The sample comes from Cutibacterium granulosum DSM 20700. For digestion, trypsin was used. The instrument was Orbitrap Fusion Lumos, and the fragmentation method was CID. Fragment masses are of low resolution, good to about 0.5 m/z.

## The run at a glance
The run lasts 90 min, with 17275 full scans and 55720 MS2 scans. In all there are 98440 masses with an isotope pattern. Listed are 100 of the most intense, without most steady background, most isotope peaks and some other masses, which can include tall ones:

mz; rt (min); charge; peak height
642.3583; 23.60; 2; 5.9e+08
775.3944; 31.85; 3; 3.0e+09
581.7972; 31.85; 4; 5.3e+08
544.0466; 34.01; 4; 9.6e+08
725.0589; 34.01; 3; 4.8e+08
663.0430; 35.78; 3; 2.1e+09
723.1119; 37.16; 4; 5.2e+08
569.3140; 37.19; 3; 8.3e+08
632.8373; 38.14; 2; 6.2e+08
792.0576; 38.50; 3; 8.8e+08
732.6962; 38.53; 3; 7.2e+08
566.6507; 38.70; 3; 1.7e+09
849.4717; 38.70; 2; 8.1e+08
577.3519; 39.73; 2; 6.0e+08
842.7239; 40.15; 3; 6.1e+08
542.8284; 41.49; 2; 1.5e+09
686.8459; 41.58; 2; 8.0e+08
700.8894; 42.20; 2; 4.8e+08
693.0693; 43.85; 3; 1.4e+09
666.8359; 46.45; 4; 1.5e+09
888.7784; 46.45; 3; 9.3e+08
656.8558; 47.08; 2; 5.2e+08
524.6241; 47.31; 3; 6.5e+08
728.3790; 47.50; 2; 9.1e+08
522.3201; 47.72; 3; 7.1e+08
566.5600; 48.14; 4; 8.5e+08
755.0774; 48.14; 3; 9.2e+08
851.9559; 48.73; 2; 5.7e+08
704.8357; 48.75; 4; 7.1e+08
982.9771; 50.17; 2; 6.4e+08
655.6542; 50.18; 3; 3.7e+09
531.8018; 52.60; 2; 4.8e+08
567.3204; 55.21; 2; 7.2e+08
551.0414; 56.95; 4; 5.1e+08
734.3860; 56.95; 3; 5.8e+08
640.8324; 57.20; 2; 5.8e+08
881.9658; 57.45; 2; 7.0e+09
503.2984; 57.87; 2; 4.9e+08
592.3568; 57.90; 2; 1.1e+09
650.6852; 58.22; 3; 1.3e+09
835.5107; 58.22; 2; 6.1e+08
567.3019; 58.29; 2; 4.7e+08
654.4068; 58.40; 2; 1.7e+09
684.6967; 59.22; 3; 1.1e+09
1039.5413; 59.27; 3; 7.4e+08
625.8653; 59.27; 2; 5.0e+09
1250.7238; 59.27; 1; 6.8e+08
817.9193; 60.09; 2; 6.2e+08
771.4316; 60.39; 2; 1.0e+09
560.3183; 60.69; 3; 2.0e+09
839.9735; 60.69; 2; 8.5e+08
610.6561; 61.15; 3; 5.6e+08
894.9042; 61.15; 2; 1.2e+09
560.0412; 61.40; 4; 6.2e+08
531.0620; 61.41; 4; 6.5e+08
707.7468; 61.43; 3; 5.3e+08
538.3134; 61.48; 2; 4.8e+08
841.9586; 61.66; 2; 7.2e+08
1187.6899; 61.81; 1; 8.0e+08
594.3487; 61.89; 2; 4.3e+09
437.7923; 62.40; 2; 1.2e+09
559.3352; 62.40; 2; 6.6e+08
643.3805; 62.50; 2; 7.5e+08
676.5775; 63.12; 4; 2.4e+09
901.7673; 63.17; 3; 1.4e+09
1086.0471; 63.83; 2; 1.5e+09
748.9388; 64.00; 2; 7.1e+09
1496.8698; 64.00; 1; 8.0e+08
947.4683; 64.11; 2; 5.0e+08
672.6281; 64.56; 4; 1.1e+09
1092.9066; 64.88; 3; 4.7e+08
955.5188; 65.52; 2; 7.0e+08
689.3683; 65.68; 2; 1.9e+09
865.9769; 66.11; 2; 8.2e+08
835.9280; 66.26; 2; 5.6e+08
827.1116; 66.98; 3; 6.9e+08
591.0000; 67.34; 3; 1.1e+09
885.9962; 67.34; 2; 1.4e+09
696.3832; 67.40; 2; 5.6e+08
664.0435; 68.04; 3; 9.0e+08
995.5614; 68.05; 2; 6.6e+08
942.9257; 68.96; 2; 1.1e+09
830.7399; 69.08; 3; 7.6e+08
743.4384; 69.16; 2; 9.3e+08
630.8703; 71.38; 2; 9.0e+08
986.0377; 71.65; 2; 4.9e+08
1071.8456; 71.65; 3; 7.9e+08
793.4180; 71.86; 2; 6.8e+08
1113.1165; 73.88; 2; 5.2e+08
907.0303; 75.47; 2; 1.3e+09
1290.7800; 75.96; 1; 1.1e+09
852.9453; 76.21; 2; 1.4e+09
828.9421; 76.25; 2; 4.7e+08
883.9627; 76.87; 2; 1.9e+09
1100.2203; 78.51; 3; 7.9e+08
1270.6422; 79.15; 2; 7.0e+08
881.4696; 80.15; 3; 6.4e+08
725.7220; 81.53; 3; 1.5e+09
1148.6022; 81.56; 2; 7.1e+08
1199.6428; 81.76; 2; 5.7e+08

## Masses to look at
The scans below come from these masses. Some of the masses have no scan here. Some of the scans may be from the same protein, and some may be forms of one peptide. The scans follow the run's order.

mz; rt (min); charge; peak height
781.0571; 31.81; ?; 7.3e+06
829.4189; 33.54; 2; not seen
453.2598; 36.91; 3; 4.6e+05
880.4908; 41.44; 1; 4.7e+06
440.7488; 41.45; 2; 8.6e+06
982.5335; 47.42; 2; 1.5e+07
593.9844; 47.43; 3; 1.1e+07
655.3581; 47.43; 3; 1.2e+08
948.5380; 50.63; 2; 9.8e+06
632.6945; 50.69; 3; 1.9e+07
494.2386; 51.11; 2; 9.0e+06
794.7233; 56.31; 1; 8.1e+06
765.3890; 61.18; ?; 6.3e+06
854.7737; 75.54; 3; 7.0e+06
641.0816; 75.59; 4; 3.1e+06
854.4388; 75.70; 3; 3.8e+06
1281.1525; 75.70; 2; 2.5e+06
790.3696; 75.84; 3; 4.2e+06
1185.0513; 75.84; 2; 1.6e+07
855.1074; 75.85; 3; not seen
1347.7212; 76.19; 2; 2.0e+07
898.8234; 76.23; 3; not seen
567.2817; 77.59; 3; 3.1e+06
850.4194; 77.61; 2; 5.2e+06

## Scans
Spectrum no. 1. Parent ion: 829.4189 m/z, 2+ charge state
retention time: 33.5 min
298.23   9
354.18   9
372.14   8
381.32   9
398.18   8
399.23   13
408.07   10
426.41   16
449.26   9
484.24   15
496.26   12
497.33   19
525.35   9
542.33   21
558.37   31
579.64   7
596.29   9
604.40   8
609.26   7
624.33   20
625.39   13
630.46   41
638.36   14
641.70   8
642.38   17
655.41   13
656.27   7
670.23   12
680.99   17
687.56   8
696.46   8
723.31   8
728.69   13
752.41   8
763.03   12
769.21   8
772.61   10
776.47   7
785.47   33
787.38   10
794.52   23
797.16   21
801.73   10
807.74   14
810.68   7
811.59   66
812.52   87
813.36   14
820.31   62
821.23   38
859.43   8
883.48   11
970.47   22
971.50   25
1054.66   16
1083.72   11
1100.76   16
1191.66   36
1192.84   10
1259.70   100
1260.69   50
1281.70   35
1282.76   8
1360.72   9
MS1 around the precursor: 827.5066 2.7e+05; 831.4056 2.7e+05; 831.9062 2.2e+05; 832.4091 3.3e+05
Match: LALTPTSDTAEGPEQK
Confidence: highly likely
Runners-up: none found
Annotation:
1259.70 y12
820.31 precursor-H2O++
1260.69 y12 isotope
630.46 y12++
558.37 y5
971.50 b10
680.99 y13++
1100.76 b11
484.24 y4-NH3
399.23 b4
496.26 b5
298.23 b3
1360.72 y13
381.32 b4-H2O
687.56 y6
859.43 y8

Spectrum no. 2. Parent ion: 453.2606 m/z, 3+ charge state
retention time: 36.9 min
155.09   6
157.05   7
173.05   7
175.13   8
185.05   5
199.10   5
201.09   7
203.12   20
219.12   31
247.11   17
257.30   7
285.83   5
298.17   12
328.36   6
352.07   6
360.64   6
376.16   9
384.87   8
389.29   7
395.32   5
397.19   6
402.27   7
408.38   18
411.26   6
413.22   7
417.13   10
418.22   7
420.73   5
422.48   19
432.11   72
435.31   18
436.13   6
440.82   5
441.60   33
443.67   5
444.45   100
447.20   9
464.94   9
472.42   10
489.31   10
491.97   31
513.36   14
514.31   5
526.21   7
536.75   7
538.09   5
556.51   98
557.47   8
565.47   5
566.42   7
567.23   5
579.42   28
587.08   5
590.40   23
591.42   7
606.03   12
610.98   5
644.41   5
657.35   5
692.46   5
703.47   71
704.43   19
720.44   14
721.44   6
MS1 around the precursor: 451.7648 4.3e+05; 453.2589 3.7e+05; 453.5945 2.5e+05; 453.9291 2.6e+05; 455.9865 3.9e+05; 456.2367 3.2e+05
Match: M(+15.99)VELTLIRPNR
Confidence: almost certain
Runners-up: none found
Annotation:
556.51 y9++
703.47 b6
219.12 a2
491.97 y8++
590.40 b5
704.43 b6 isotope
435.31 y7++
247.11 b2
606.03 y10++
489.31 b4
376.16 b3
175.13 y1
384.87 y6++
591.42 b5 isotope

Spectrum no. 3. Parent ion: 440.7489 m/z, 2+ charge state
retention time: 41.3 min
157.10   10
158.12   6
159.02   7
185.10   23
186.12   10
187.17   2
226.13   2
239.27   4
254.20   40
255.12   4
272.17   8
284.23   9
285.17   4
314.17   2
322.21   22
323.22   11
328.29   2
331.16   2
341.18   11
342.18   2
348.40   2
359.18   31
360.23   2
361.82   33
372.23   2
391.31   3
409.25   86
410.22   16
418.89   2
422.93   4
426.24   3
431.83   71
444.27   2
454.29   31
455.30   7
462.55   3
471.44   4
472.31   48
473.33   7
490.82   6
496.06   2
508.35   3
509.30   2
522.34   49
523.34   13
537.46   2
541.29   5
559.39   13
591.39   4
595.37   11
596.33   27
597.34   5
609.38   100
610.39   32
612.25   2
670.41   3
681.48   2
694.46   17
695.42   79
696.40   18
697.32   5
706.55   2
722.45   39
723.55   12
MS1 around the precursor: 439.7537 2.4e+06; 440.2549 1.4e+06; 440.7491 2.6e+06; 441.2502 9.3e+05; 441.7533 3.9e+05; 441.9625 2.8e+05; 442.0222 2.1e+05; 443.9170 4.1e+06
Match: GTISLSFR
Confidence: almost certain
Runners-up: none found
Annotation:
609.38 y5
409.25 y3
431.83 precursor-H2O++
522.34 y4
472.31 b5
254.20 b3-H2O
722.45 y6
361.82 y6++
610.39 y5 isotope
454.29 b5-H2O
359.18 b4
322.21 y2
410.22 y3 isotope
559.39 b6
523.34 y4 isotope
723.55 y6 isotope
341.18 b4-H2O
157.10 y1-H2O
272.17 b3
473.33 b5 isotope
159.02 b2
455.30 b5-H2O isotope
541.29 b6-H2O
591.39 y5-H2O
391.31 y3-H2O
360.23 b4 isotope
444.27 a5

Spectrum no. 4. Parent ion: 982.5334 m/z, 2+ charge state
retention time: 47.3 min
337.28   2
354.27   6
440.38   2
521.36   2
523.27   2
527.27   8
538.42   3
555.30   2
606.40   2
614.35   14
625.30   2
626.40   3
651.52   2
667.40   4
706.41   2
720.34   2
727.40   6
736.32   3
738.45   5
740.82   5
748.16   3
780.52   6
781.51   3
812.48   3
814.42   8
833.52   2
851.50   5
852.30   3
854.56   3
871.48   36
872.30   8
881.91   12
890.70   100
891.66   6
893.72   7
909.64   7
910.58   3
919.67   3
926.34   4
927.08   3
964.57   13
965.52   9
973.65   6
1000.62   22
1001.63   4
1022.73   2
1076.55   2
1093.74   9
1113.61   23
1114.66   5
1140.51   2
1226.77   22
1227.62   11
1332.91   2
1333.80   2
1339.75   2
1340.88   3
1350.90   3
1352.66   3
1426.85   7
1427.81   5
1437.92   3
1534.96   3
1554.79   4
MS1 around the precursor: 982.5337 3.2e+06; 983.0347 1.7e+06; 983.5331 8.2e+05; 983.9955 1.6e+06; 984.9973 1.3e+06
Match: LAPGAQSLLLEGSLSSGHAR
Confidence: almost certain
Runners-up: none found
Annotation:
890.70 y18++
871.48 y9
1113.61 y11
1226.77 y12
1000.62 y10
614.35 y6
964.57 b10
1227.62 y12 isotope
965.52 b10 isotope
1093.74 b11
872.30 y9 isotope
814.42 y8
527.27 y5
1426.85 y14
973.65 precursor-H2O++
727.40 y7
1427.81 y14 isotope
738.45 b8
1114.66 y11 isotope
851.50 b9
1001.63 y10 isotope
1554.79 y15
1350.90 b14
538.42 b6
1437.92 b15
833.52 b9-H2O
521.36 b6-NH3
1332.91 b14-H2O
1339.75 y13
625.30 b7
1076.55 b11-NH3
440.38 y4

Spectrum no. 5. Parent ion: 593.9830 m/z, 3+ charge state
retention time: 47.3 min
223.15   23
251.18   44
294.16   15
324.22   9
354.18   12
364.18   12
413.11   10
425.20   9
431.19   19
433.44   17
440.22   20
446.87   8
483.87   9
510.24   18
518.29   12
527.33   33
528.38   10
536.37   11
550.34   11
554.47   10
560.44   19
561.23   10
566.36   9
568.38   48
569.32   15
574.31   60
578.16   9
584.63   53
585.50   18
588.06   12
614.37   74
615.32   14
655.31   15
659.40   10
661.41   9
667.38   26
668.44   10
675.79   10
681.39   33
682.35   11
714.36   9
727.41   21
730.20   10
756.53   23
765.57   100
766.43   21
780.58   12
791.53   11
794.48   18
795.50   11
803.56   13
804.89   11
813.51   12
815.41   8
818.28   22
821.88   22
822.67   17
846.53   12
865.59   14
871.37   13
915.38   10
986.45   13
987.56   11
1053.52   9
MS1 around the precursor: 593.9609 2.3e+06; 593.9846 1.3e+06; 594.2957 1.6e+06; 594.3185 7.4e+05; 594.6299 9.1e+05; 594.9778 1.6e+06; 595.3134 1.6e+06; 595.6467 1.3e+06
Against scan 4, this peptide measures about 184.13 Da lighter. The two peak together, so the shorter may have broken off the longer in the ion source. The peaks in common include scan 4's y4, y5, y6, y7 and y9. Shifted by that mass: scan 4's b6 to 354.18 (b4 here), b9 to 667.38 (b7 here), b10 to 780.58 (b8 here).
Match: PGAQSLLLEGSLSSGHAR
Confidence: almost certain
Runners-up: none found
Annotation:
614.37 y6
527.33 y5
667.38 b7
727.41 y7
440.22 y4
510.24 y5-NH3
615.32 y6 isotope
803.56 b17++
871.37 y9
588.06 precursor-H2O+++
364.18 y7++
354.18 b4
813.51 y16++
780.58 b8
668.44 b7 isotope
528.38 y5 isotope
1053.52 b11
483.87 b10++
714.36 y14++

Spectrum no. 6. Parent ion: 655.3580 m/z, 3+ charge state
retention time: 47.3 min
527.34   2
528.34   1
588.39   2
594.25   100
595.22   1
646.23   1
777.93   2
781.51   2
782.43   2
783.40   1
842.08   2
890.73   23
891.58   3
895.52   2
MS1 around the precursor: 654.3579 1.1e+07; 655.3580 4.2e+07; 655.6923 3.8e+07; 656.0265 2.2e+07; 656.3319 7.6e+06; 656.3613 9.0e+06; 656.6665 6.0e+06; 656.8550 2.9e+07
Match: LAPGAQSLLLEGSLSSGHAR
Confidence: highly likely
Runners-up: none found
Annotation:
594.25 y18+++
890.73 y18++
782.43 b17-H2O++

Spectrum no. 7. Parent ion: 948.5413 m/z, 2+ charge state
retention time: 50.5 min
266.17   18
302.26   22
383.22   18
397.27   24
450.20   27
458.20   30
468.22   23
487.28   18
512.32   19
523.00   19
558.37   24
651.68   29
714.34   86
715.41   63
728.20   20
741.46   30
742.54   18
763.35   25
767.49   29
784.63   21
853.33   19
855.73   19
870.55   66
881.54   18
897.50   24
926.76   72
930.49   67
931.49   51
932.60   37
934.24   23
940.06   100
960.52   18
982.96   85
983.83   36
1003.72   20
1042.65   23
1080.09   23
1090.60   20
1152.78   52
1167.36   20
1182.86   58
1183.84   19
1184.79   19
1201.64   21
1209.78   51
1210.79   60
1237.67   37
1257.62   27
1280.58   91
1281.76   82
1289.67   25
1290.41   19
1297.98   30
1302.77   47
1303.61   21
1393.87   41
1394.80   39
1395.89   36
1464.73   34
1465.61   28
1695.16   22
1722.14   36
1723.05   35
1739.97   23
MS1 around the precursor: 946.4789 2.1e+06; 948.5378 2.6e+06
Match: STLLAIAGGLERPTGGQVR
Confidence: highly likely
Runners-up: none found
Annotation:
714.34 y7
870.55 y8
1182.86 b12
1722.14 b18
1723.05 b18 isotope
1297.98 y13
741.46 y15++
897.50 b10
397.27 b4-H2O
302.26 b3
784.63 b9
1183.84 b12 isotope

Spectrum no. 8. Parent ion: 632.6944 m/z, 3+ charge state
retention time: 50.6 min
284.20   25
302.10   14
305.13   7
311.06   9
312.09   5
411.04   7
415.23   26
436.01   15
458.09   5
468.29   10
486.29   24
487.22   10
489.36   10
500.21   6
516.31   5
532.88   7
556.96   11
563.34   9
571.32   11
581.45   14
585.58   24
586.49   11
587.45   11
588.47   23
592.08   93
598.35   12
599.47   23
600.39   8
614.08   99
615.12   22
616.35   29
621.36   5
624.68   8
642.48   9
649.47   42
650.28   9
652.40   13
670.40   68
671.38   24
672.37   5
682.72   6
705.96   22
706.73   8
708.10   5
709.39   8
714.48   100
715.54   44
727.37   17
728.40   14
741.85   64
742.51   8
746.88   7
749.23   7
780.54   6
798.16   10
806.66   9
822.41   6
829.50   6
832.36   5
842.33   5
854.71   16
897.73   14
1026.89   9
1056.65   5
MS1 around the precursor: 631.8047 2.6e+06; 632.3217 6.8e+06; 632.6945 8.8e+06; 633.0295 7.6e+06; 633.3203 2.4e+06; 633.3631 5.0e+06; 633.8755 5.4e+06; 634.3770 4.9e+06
The same neutral mass as scan 7, at another charge and at about the same time. Shared peaks include scan 7's b3, b10, y7 and y15++.
Match: STLLAIAGGLERPTGGQVR
Confidence: almost certain
Runners-up: none found
Annotation:
714.48 y7
614.08 y12++
592.08 b12++
670.40 b7
741.85 y15++
715.54 y7 isotope
649.47 y13++
415.23 b4
284.20 b3-H2O
486.29 b5
585.58 y11++
671.38 b7 isotope
599.47 b6
705.96 y14++
727.37 b8
854.71 y17++
436.01 y8++
581.45 b6-H2O
302.10 b3
897.73 b10
652.40 b7-H2O
556.96 y10++
798.16 y16++
468.29 b5-H2O
487.22 b5 isotope
600.39 b6 isotope
709.39 b8-H2O
500.21 y9++
516.31 y5

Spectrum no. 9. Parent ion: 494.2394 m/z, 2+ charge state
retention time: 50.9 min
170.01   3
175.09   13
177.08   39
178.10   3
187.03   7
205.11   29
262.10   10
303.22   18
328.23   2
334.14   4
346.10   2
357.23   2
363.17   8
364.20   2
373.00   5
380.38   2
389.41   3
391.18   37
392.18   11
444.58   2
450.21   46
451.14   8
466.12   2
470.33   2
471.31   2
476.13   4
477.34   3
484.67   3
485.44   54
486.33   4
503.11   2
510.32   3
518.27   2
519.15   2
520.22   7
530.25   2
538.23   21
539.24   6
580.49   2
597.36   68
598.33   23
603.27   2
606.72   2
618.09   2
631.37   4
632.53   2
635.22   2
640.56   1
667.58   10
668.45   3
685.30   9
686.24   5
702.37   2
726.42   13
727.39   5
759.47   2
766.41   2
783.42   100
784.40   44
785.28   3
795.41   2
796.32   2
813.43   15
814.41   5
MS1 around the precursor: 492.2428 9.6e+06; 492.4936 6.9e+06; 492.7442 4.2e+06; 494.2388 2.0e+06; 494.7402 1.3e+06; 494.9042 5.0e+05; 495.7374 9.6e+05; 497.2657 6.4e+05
Match: GFGEFFQR
Confidence: almost certain
Runners-up: none found
Annotation:
783.42 y6
597.36 y4
485.44 precursor-H2O++
450.21 y3
784.40 y6 isotope
177.08 a2
391.18 b4
205.11 b2
598.33 y4 isotope
538.23 b5
303.22 y2
813.43 b7
726.42 y5
175.09 y1
392.18 b4 isotope
262.10 b3
685.30 b6
451.14 y3 isotope
363.17 a4
187.03 b2-H2O
520.22 b5-H2O
539.24 b5 isotope
686.24 b6 isotope
727.39 y5 isotope
814.41 b7 isotope
796.32 b7-NH3
766.41 y6-NH3
795.41 b7-H2O

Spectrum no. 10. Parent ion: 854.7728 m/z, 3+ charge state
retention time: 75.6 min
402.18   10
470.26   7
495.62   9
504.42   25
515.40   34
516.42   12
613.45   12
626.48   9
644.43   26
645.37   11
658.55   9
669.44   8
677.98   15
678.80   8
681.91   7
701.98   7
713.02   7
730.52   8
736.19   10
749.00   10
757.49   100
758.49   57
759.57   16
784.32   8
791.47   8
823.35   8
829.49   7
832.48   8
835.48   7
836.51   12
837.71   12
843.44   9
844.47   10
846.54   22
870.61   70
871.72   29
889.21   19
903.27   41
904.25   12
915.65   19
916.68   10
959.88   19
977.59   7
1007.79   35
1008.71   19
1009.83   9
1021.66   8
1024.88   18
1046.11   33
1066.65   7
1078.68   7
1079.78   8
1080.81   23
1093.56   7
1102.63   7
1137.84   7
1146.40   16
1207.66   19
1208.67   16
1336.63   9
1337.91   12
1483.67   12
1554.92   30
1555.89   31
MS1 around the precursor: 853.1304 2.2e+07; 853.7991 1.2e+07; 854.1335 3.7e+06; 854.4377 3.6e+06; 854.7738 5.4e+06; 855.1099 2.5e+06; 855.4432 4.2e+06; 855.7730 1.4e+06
Match: not identified

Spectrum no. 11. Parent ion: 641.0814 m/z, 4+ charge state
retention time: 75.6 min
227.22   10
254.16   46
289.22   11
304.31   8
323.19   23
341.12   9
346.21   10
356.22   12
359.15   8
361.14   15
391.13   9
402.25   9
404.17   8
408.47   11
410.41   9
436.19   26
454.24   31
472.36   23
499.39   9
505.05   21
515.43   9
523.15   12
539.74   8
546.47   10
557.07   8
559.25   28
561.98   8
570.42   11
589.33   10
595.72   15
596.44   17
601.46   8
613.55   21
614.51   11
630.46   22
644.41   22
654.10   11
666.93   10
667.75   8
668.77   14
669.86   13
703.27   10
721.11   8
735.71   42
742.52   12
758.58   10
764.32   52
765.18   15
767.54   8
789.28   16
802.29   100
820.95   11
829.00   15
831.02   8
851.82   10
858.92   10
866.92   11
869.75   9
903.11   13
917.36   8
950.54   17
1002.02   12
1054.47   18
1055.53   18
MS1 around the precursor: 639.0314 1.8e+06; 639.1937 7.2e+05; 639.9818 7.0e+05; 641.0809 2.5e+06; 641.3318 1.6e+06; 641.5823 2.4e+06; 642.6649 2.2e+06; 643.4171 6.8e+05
Compared with scan 3, this peptide measures about 1680.81 Da heavier. Shared peaks include that scan's b4, b5 and b6.
Match: GTISLSFRDDDEFAHLLELLNR
Confidence: almost certain
Runners-up: none found
Annotation:
764.32 y19+++
254.16 b3-H2O
735.71 y12++
454.24 b5-H2O
559.25 b6
472.36 b5
644.41 y5
613.55 y10++ or y15-H2O+++
903.11 b16++
1002.02 y16++
742.52 b13++
289.22 y2
402.25 y3
515.43 y4
341.12 b4-H2O
359.15 b4
539.74 y9++

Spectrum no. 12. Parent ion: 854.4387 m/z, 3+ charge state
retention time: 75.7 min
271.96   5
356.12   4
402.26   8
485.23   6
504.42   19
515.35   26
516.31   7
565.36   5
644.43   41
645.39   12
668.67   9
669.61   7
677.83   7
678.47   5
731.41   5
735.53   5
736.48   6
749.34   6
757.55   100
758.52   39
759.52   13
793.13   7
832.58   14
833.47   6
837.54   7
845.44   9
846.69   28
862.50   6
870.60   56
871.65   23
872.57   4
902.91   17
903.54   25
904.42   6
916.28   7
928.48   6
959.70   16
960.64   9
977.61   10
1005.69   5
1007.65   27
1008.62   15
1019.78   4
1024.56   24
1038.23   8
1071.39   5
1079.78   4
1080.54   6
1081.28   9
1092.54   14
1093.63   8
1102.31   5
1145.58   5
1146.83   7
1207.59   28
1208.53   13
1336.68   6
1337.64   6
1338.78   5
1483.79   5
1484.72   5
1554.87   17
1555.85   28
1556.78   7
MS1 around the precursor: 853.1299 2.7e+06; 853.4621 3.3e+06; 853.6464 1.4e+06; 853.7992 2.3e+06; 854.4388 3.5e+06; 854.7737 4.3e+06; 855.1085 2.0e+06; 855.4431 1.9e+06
The same neutral mass as scan 11, in a different charge state and at about the same time. The peaks in common include scan 11's b16++, y3, y4, y5 and y12++.
Match: GTISLSFRDDDEFAHLLELLNR
Confidence: almost certain
Runners-up: none found
Annotation:
757.55 y6
870.60 y7
644.43 y5
758.52 y6 isotope
1207.59 b11
846.69 b15++
1007.65 y8
515.35 y4
871.65 y7 isotope
504.42 y8++
1554.87 b14
902.91 b16++
959.70 b17++
1008.62 y8 isotope
1092.54 b10
1208.53 b11 isotope
645.39 y5 isotope
977.61 b9
668.67 y16+++ or b12++
845.44 b8-NH3
1093.63 b10 isotope
402.26 y3
516.31 y4 isotope
837.54 b15-H2O++
793.13 y13++
677.83 y11++
928.48 y15++
862.50 b8
1336.68 b12
1080.54 b19++
1483.79 b13
1102.31 y18++
1484.72 b13 isotope
1145.58 y19++
735.53 y12++

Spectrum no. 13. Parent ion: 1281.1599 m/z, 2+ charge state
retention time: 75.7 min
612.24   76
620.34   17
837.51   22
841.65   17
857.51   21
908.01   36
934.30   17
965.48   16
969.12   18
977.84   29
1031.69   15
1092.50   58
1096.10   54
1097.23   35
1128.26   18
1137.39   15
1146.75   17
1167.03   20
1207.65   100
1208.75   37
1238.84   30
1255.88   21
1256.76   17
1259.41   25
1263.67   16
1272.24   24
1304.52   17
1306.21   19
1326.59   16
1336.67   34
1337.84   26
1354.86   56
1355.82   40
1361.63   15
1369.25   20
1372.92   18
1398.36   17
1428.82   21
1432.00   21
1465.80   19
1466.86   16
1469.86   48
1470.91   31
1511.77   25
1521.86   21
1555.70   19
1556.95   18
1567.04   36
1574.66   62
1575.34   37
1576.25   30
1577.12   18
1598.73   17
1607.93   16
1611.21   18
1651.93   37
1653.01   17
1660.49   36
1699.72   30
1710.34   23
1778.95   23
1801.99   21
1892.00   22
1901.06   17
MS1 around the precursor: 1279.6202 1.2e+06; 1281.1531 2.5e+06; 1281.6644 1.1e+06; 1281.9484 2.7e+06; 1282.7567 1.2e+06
The same neutral mass as scan 12, at another charge and at about the same time. Shared peaks include that scan's b10, b11 and b12.
Match: GTISLSFRDDDEFAHLLELLNR
Confidence: highly likely
Runners-up: none found
Annotation:
1207.65 b11
1092.50 b10
1354.86 y11
1469.86 y12
1355.82 y11 isotope
1208.75 b11 isotope
1336.67 b12
1470.91 y12 isotope
1699.72 y14
1272.24 precursor-H2O++
1465.80 b13-H2O
841.65 y14-H2O++
1901.06 b17-NH3
1466.86 b13-H2O isotope

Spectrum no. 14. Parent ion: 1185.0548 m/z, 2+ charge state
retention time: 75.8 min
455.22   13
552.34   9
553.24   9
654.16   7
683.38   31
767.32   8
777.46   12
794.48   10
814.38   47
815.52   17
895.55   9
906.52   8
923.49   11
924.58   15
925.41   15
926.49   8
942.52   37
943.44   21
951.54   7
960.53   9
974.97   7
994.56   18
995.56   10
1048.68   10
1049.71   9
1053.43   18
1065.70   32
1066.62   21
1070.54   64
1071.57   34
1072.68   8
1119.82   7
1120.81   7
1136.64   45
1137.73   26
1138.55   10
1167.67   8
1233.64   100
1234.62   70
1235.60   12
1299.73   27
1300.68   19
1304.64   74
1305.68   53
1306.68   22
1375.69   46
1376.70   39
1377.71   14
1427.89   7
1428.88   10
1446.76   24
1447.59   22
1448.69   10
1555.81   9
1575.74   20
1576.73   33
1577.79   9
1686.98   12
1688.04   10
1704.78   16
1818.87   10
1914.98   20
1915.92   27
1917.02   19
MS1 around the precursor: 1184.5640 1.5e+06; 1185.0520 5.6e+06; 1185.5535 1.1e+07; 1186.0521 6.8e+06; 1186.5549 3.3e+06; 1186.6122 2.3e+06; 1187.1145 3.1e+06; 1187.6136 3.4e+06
Match: VQLNPLEEAAAYQQMMDDFR
Confidence: almost certain
Runners-up: none found
Annotation:
1233.64 y9
1304.64 y10
1234.62 y9 isotope
1070.54 y8
1305.68 y10 isotope
814.38 y6
1375.69 y11
1136.64 b11
1376.70 y11 isotope
942.52 y7
1071.57 y8 isotope
1065.70 b10
683.38 y5
1915.92 b17-NH3
1299.73 b12
1137.73 b11 isotope
1446.76 y12
1447.59 y12 isotope
1066.62 b10 isotope
943.44 y7 isotope
1914.98 y16 or b17-H2O
1575.74 y13
1917.02 b17-NH3 isotope
1300.68 b12 isotope
994.56 b9
1053.43 y8-NH3
815.52 y6 isotope
1704.78 y14
455.22 b4
1686.98 b15
777.46 b7-NH3
923.49 b8
1688.04 b15 isotope
1048.68 b10-NH3
794.48 b7
995.56 b9 isotope
552.34 y4 or b5
1555.81 b14
895.55 a8
906.52 b8-NH3
1427.89 b13
1119.82 b11-NH3

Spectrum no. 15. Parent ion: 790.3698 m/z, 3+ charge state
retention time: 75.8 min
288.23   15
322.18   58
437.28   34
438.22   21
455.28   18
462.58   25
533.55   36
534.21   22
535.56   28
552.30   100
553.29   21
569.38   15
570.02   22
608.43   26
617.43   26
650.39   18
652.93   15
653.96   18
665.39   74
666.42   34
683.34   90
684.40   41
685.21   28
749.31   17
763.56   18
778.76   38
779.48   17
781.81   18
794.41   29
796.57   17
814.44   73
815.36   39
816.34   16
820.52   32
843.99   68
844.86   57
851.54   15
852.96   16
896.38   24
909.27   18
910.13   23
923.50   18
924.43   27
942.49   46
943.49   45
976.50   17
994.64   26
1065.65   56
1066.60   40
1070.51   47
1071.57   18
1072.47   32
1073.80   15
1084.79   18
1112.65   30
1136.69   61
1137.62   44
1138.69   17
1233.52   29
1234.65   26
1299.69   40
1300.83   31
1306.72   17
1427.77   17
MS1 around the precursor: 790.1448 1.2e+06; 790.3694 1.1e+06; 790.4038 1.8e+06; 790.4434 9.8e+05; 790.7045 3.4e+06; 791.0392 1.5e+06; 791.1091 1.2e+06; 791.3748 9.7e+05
Same neutral mass as scan 14, in a different charge state and at about the same time. The peaks in common include scan 14's b11, b12, b13, y5, y6, y7, y8 and y9.
Match: VQLNPLEEAAAYQQMMDDFR
Confidence: almost certain
Runners-up: none found
Annotation:
552.30 y4
683.34 y5
665.39 b6
814.44 y6
843.99 b15++
1136.69 b11
322.18 y2
1065.65 b10
1070.51 y8
942.49 y7
1137.62 b11 isotope
684.40 y5 isotope
1066.60 b10 isotope
1299.69 b12
815.36 y6 isotope
778.76 b14++
533.55 b10++
666.42 b6 isotope
437.28 y3
1300.83 b12 isotope
1233.52 y9
794.41 b7
924.43 y7-H2O
994.64 b9
617.43 y9++
1234.65 y9 isotope
553.29 y4 isotope
650.39 b12++
923.50 b8
455.28 b4
909.27 y15++ or b16++
976.50 b9-H2O
779.48 y13-H2O++
1427.77 b13
852.96 y14++
652.93 y10++

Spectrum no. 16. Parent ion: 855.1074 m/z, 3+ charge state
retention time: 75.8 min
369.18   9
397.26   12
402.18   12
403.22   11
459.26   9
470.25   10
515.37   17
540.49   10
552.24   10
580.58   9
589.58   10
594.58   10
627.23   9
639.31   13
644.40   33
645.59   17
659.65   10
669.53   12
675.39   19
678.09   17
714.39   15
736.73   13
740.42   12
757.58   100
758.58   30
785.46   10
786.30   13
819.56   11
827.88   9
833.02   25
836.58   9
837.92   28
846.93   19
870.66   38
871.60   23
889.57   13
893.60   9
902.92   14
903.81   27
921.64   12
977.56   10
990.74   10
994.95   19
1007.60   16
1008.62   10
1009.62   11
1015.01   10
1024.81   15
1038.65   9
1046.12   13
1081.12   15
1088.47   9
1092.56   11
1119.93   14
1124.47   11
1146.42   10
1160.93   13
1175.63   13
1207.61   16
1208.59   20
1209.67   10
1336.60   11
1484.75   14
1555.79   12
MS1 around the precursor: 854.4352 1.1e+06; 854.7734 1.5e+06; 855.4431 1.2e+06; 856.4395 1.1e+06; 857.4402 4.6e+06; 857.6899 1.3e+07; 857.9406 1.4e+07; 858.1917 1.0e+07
Match: GTISLSFRDDDEFAHLLELLNR selected as M+2
Confidence: more likely than not
Runners-up: GTISLSFRDDDEFAHLLELLN(+0.98)R selected as M+1 - less likely
Either deamidation, or the instrument picked a heavier isotope.
Annotation, assuming the first:
757.58 y6
870.66 y7
644.40 y5
758.58 y6 isotope
871.60 y7 isotope
515.37 y4
645.59 y5 isotope
678.09 y11++
1207.61 b11
1007.60 y8
902.92 b16++
402.18 y3
1092.56 b10
1336.60 b12
1008.62 y8 isotope
1015.01 b18-H2O++
977.56 b9

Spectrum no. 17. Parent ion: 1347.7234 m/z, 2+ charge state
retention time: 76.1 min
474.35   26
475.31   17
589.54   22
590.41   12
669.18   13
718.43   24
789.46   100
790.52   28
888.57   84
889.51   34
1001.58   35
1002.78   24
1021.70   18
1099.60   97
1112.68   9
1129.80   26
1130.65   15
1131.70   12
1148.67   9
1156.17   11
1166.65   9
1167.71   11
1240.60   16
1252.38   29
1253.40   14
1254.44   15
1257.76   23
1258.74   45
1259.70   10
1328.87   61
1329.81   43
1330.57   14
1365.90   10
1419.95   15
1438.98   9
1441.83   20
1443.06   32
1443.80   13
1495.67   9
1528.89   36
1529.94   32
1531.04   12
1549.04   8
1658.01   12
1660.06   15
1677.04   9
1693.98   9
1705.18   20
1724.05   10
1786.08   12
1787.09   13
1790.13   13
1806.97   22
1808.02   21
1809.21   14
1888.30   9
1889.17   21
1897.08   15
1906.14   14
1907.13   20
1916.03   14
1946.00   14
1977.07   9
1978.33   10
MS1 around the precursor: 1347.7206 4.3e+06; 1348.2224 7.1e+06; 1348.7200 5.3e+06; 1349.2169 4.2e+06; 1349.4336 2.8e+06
Match: ALLSLPGQEQESLAQQIVAEDLSVR
Confidence: almost certain
Runners-up: none found
Annotation:
789.46 y7
888.57 y8
1328.87 y12
1329.81 y12 isotope
1528.89 y14
1001.58 y9
889.51 y8 isotope
1529.94 y14 isotope
790.52 y7 isotope
1129.80 y10
474.35 y4
718.43 y6
1002.78 y9 isotope
1257.76 y11
1806.97 b17
1808.02 b17 isotope
1441.83 y13
1907.13 b18 isotope
1130.65 y10 isotope
1906.14 b18
1787.09 y16 isotope
1786.08 y16
1658.01 y15
1166.65 b11
1693.98 b16
1112.68 y10-NH3
1148.67 b11-H2O
1977.07 b19

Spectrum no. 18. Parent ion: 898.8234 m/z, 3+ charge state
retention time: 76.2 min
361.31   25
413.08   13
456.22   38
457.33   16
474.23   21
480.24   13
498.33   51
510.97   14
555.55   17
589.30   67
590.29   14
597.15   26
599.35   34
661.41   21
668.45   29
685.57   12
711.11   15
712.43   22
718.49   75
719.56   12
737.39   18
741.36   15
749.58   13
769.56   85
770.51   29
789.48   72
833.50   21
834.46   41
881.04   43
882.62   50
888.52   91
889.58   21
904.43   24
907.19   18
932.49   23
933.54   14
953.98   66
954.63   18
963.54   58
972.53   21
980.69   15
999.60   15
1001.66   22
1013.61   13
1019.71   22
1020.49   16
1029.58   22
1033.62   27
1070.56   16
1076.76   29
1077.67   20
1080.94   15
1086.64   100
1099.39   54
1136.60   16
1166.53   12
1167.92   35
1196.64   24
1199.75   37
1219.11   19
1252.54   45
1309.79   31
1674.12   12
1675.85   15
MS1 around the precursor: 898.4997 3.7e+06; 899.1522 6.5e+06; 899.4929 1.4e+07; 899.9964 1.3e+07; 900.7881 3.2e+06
The same neutral mass as scan 17, in a different charge state and at about the same time. The peaks in common include scan 17's b11, y4, y6, y7, y8 and y9.
Match: ALLSLPGQEQESLAQQIVAEDLSVR
Confidence: highly likely
Runners-up: none found
Annotation:
888.52 y8
718.49 y6
789.48 y7
589.30 y5
953.98 b18++
1099.39 y20++
498.33 b5
1167.92 b22++
361.31 y3
904.43 b17++
1001.66 y9
712.43 y13-H2O++
474.23 y4
889.58 y8 isotope
590.29 y5 isotope
1166.53 b11

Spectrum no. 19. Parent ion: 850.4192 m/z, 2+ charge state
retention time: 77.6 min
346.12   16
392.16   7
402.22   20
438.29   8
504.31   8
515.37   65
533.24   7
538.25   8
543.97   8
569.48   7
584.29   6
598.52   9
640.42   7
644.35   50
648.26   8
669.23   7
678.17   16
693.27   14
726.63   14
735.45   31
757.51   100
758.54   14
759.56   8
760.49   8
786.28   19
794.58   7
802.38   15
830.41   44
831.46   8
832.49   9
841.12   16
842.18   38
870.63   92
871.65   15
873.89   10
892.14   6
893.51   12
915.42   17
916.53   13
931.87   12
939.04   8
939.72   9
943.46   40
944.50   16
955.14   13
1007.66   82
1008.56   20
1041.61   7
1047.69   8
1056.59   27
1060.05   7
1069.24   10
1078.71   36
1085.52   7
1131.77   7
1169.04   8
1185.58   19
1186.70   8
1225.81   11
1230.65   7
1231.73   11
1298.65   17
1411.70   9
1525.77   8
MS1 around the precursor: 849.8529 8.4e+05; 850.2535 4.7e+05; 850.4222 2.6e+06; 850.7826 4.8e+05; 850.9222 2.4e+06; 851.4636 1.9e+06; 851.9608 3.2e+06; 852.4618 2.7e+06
Compared with scan 12, this peptide measures about 861.47 Da lighter. Shared peaks include scan 12's y4, y5, y6, y7, y8, y8++, y11++ and y12++. Shifted by that mass: that scan's b11 to 346.12 (b3 here), b14 to 693.27 (b6 here).
Match: DDDEFAHLLELLNR
Confidence: almost certain
Runners-up: none found
Annotation:
757.51 y6
870.63 y7
1007.66 y8
515.37 y4
644.35 y5
830.41 b7
943.46 b8
1078.71 y9
735.45 y12++
1056.59 b9
1008.56 y8 isotope
402.22 y3
1185.58 b10
915.42 a8
1298.65 b11
678.17 y11++
346.12 b3
944.50 b8 isotope
871.65 y7 isotope
802.38 a7
758.54 y6 isotope
726.63 y12-H2O++
693.27 b6
1225.81 y10
1411.70 b12
831.46 b7 isotope
1186.70 b10 isotope
504.31 y8++
1525.77 b13

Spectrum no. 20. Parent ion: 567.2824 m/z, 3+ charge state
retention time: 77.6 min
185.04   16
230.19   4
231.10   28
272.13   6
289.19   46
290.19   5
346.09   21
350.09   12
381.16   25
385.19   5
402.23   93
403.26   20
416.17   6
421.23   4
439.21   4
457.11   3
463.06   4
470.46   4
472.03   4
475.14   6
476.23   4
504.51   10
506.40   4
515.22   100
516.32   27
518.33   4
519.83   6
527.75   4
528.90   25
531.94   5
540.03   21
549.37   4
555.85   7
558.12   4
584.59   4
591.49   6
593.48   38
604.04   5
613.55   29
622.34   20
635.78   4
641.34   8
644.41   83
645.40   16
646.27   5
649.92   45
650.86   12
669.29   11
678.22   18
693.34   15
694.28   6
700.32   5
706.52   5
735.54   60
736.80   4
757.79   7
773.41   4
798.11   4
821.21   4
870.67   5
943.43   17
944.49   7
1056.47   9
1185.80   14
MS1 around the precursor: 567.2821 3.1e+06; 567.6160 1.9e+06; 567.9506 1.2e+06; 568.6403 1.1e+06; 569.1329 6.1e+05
Same neutral mass as scan 19, at another charge and at about the same time. Shared peaks include that scan's b9, y3, y4, y5, y7, y8++, y11++ and y12++.
Match: DDDEFAHLLELLNR
Confidence: almost certain
Runners-up: none found
Annotation:
515.22 y4
402.23 y3
644.41 y5
735.54 y12++
289.19 y2
649.92 b11++
593.48 b10++
613.55 y10++
231.10 b2
516.32 y4 isotope
528.90 b9++
346.09 b3
540.03 y9++
622.34 b5
403.26 y3 isotope
678.22 y11++
943.43 b8
645.40 y5 isotope
693.34 b6
504.51 y8++
1056.47 b9
944.49 b8 isotope
694.28 b6 isotope
475.14 b4
519.83 b9-H2O++
272.13 y2-NH3
706.52 b12++
870.67 y7
457.11 b4-H2O

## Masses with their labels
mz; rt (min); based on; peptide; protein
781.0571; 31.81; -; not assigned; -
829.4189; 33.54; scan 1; LALTPTSDTAEGPEQK; ParB-like N-terminal domain-containing protein (A0A9X5LTC9)
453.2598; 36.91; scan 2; M(+15.99)VELTLIRPNR; ParB-like N-terminal domain-containing protein (A0A9X5LTC9)
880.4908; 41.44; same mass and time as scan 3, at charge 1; GTISLSFR; ParB-like N-terminal domain-containing protein (A0A9X5LTC9)
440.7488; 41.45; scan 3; GTISLSFR; ParB-like N-terminal domain-containing protein (A0A9X5LTC9)
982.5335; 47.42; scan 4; LAPGAQSLLLEGSLSSGHAR; ParB-like N-terminal domain-containing protein (A0A9X5LTC9)
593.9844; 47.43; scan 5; PGAQSLLLEGSLSSGHAR; ParB-like N-terminal domain-containing protein (A0A9X5LTC9)
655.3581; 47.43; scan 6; LAPGAQSLLLEGSLSSGHAR; ParB-like N-terminal domain-containing protein (A0A9X5LTC9)
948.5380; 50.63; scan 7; STLLAIAGGLERPTGGQVR; ABC transporter ATP-binding protein (U1GJV5)
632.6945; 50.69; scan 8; STLLAIAGGLERPTGGQVR; ABC transporter ATP-binding protein (U1GJV5)
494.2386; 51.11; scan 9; GFGEFFQR; ParB-like N-terminal domain-containing protein (A0A9X5LTC9)
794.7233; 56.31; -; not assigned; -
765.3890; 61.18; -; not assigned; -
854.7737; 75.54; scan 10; not assigned; -
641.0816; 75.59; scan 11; GTISLSFRDDDEFAHLLELLNR; ParB-like N-terminal domain-containing protein (A0A9X5LTC9)
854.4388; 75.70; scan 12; GTISLSFRDDDEFAHLLELLNR; ParB-like N-terminal domain-containing protein (A0A9X5LTC9)
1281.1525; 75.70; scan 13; GTISLSFRDDDEFAHLLELLNR; ParB-like N-terminal domain-containing protein (A0A9X5LTC9)
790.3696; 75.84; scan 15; VQLNPLEEAAAYQQMMDDFR; ParB-like N-terminal domain-containing protein (A0A9X5LTC9)
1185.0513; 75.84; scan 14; VQLNPLEEAAAYQQMMDDFR; ParB-like N-terminal domain-containing protein (A0A9X5LTC9)
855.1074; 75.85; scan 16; GTISLSFRDDDEFAHLLELLNR selected as M+2 (uncertain); ParB-like N-terminal domain-containing protein (A0A9X5LTC9)
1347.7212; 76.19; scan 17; ALLSLPGQEQESLAQQIVAEDLSVR; ParB-like N-terminal domain-containing protein (A0A9X5LTC9)
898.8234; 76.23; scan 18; ALLSLPGQEQESLAQQIVAEDLSVR; ParB-like N-terminal domain-containing protein (A0A9X5LTC9)
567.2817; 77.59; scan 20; DDDEFAHLLELLNR; ParB-like N-terminal domain-containing protein (A0A9X5LTC9)
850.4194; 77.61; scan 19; DDDEFAHLLELLNR; ParB-like N-terminal domain-containing protein (A0A9X5LTC9)

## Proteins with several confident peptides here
- Scans 1, 2, 3, 4, 5, 6, 9, 11, 12, 13, 14, 15, 16, 17, 18, 19 and 20: 10 peptides of ParB-like N-terminal domain-containing protein (L860_06800, A0A9X5LTC9). These scans cover residues 11-18, 57-67, 149-168, 194-238, 246-261 and 296-317 of its 317 residues.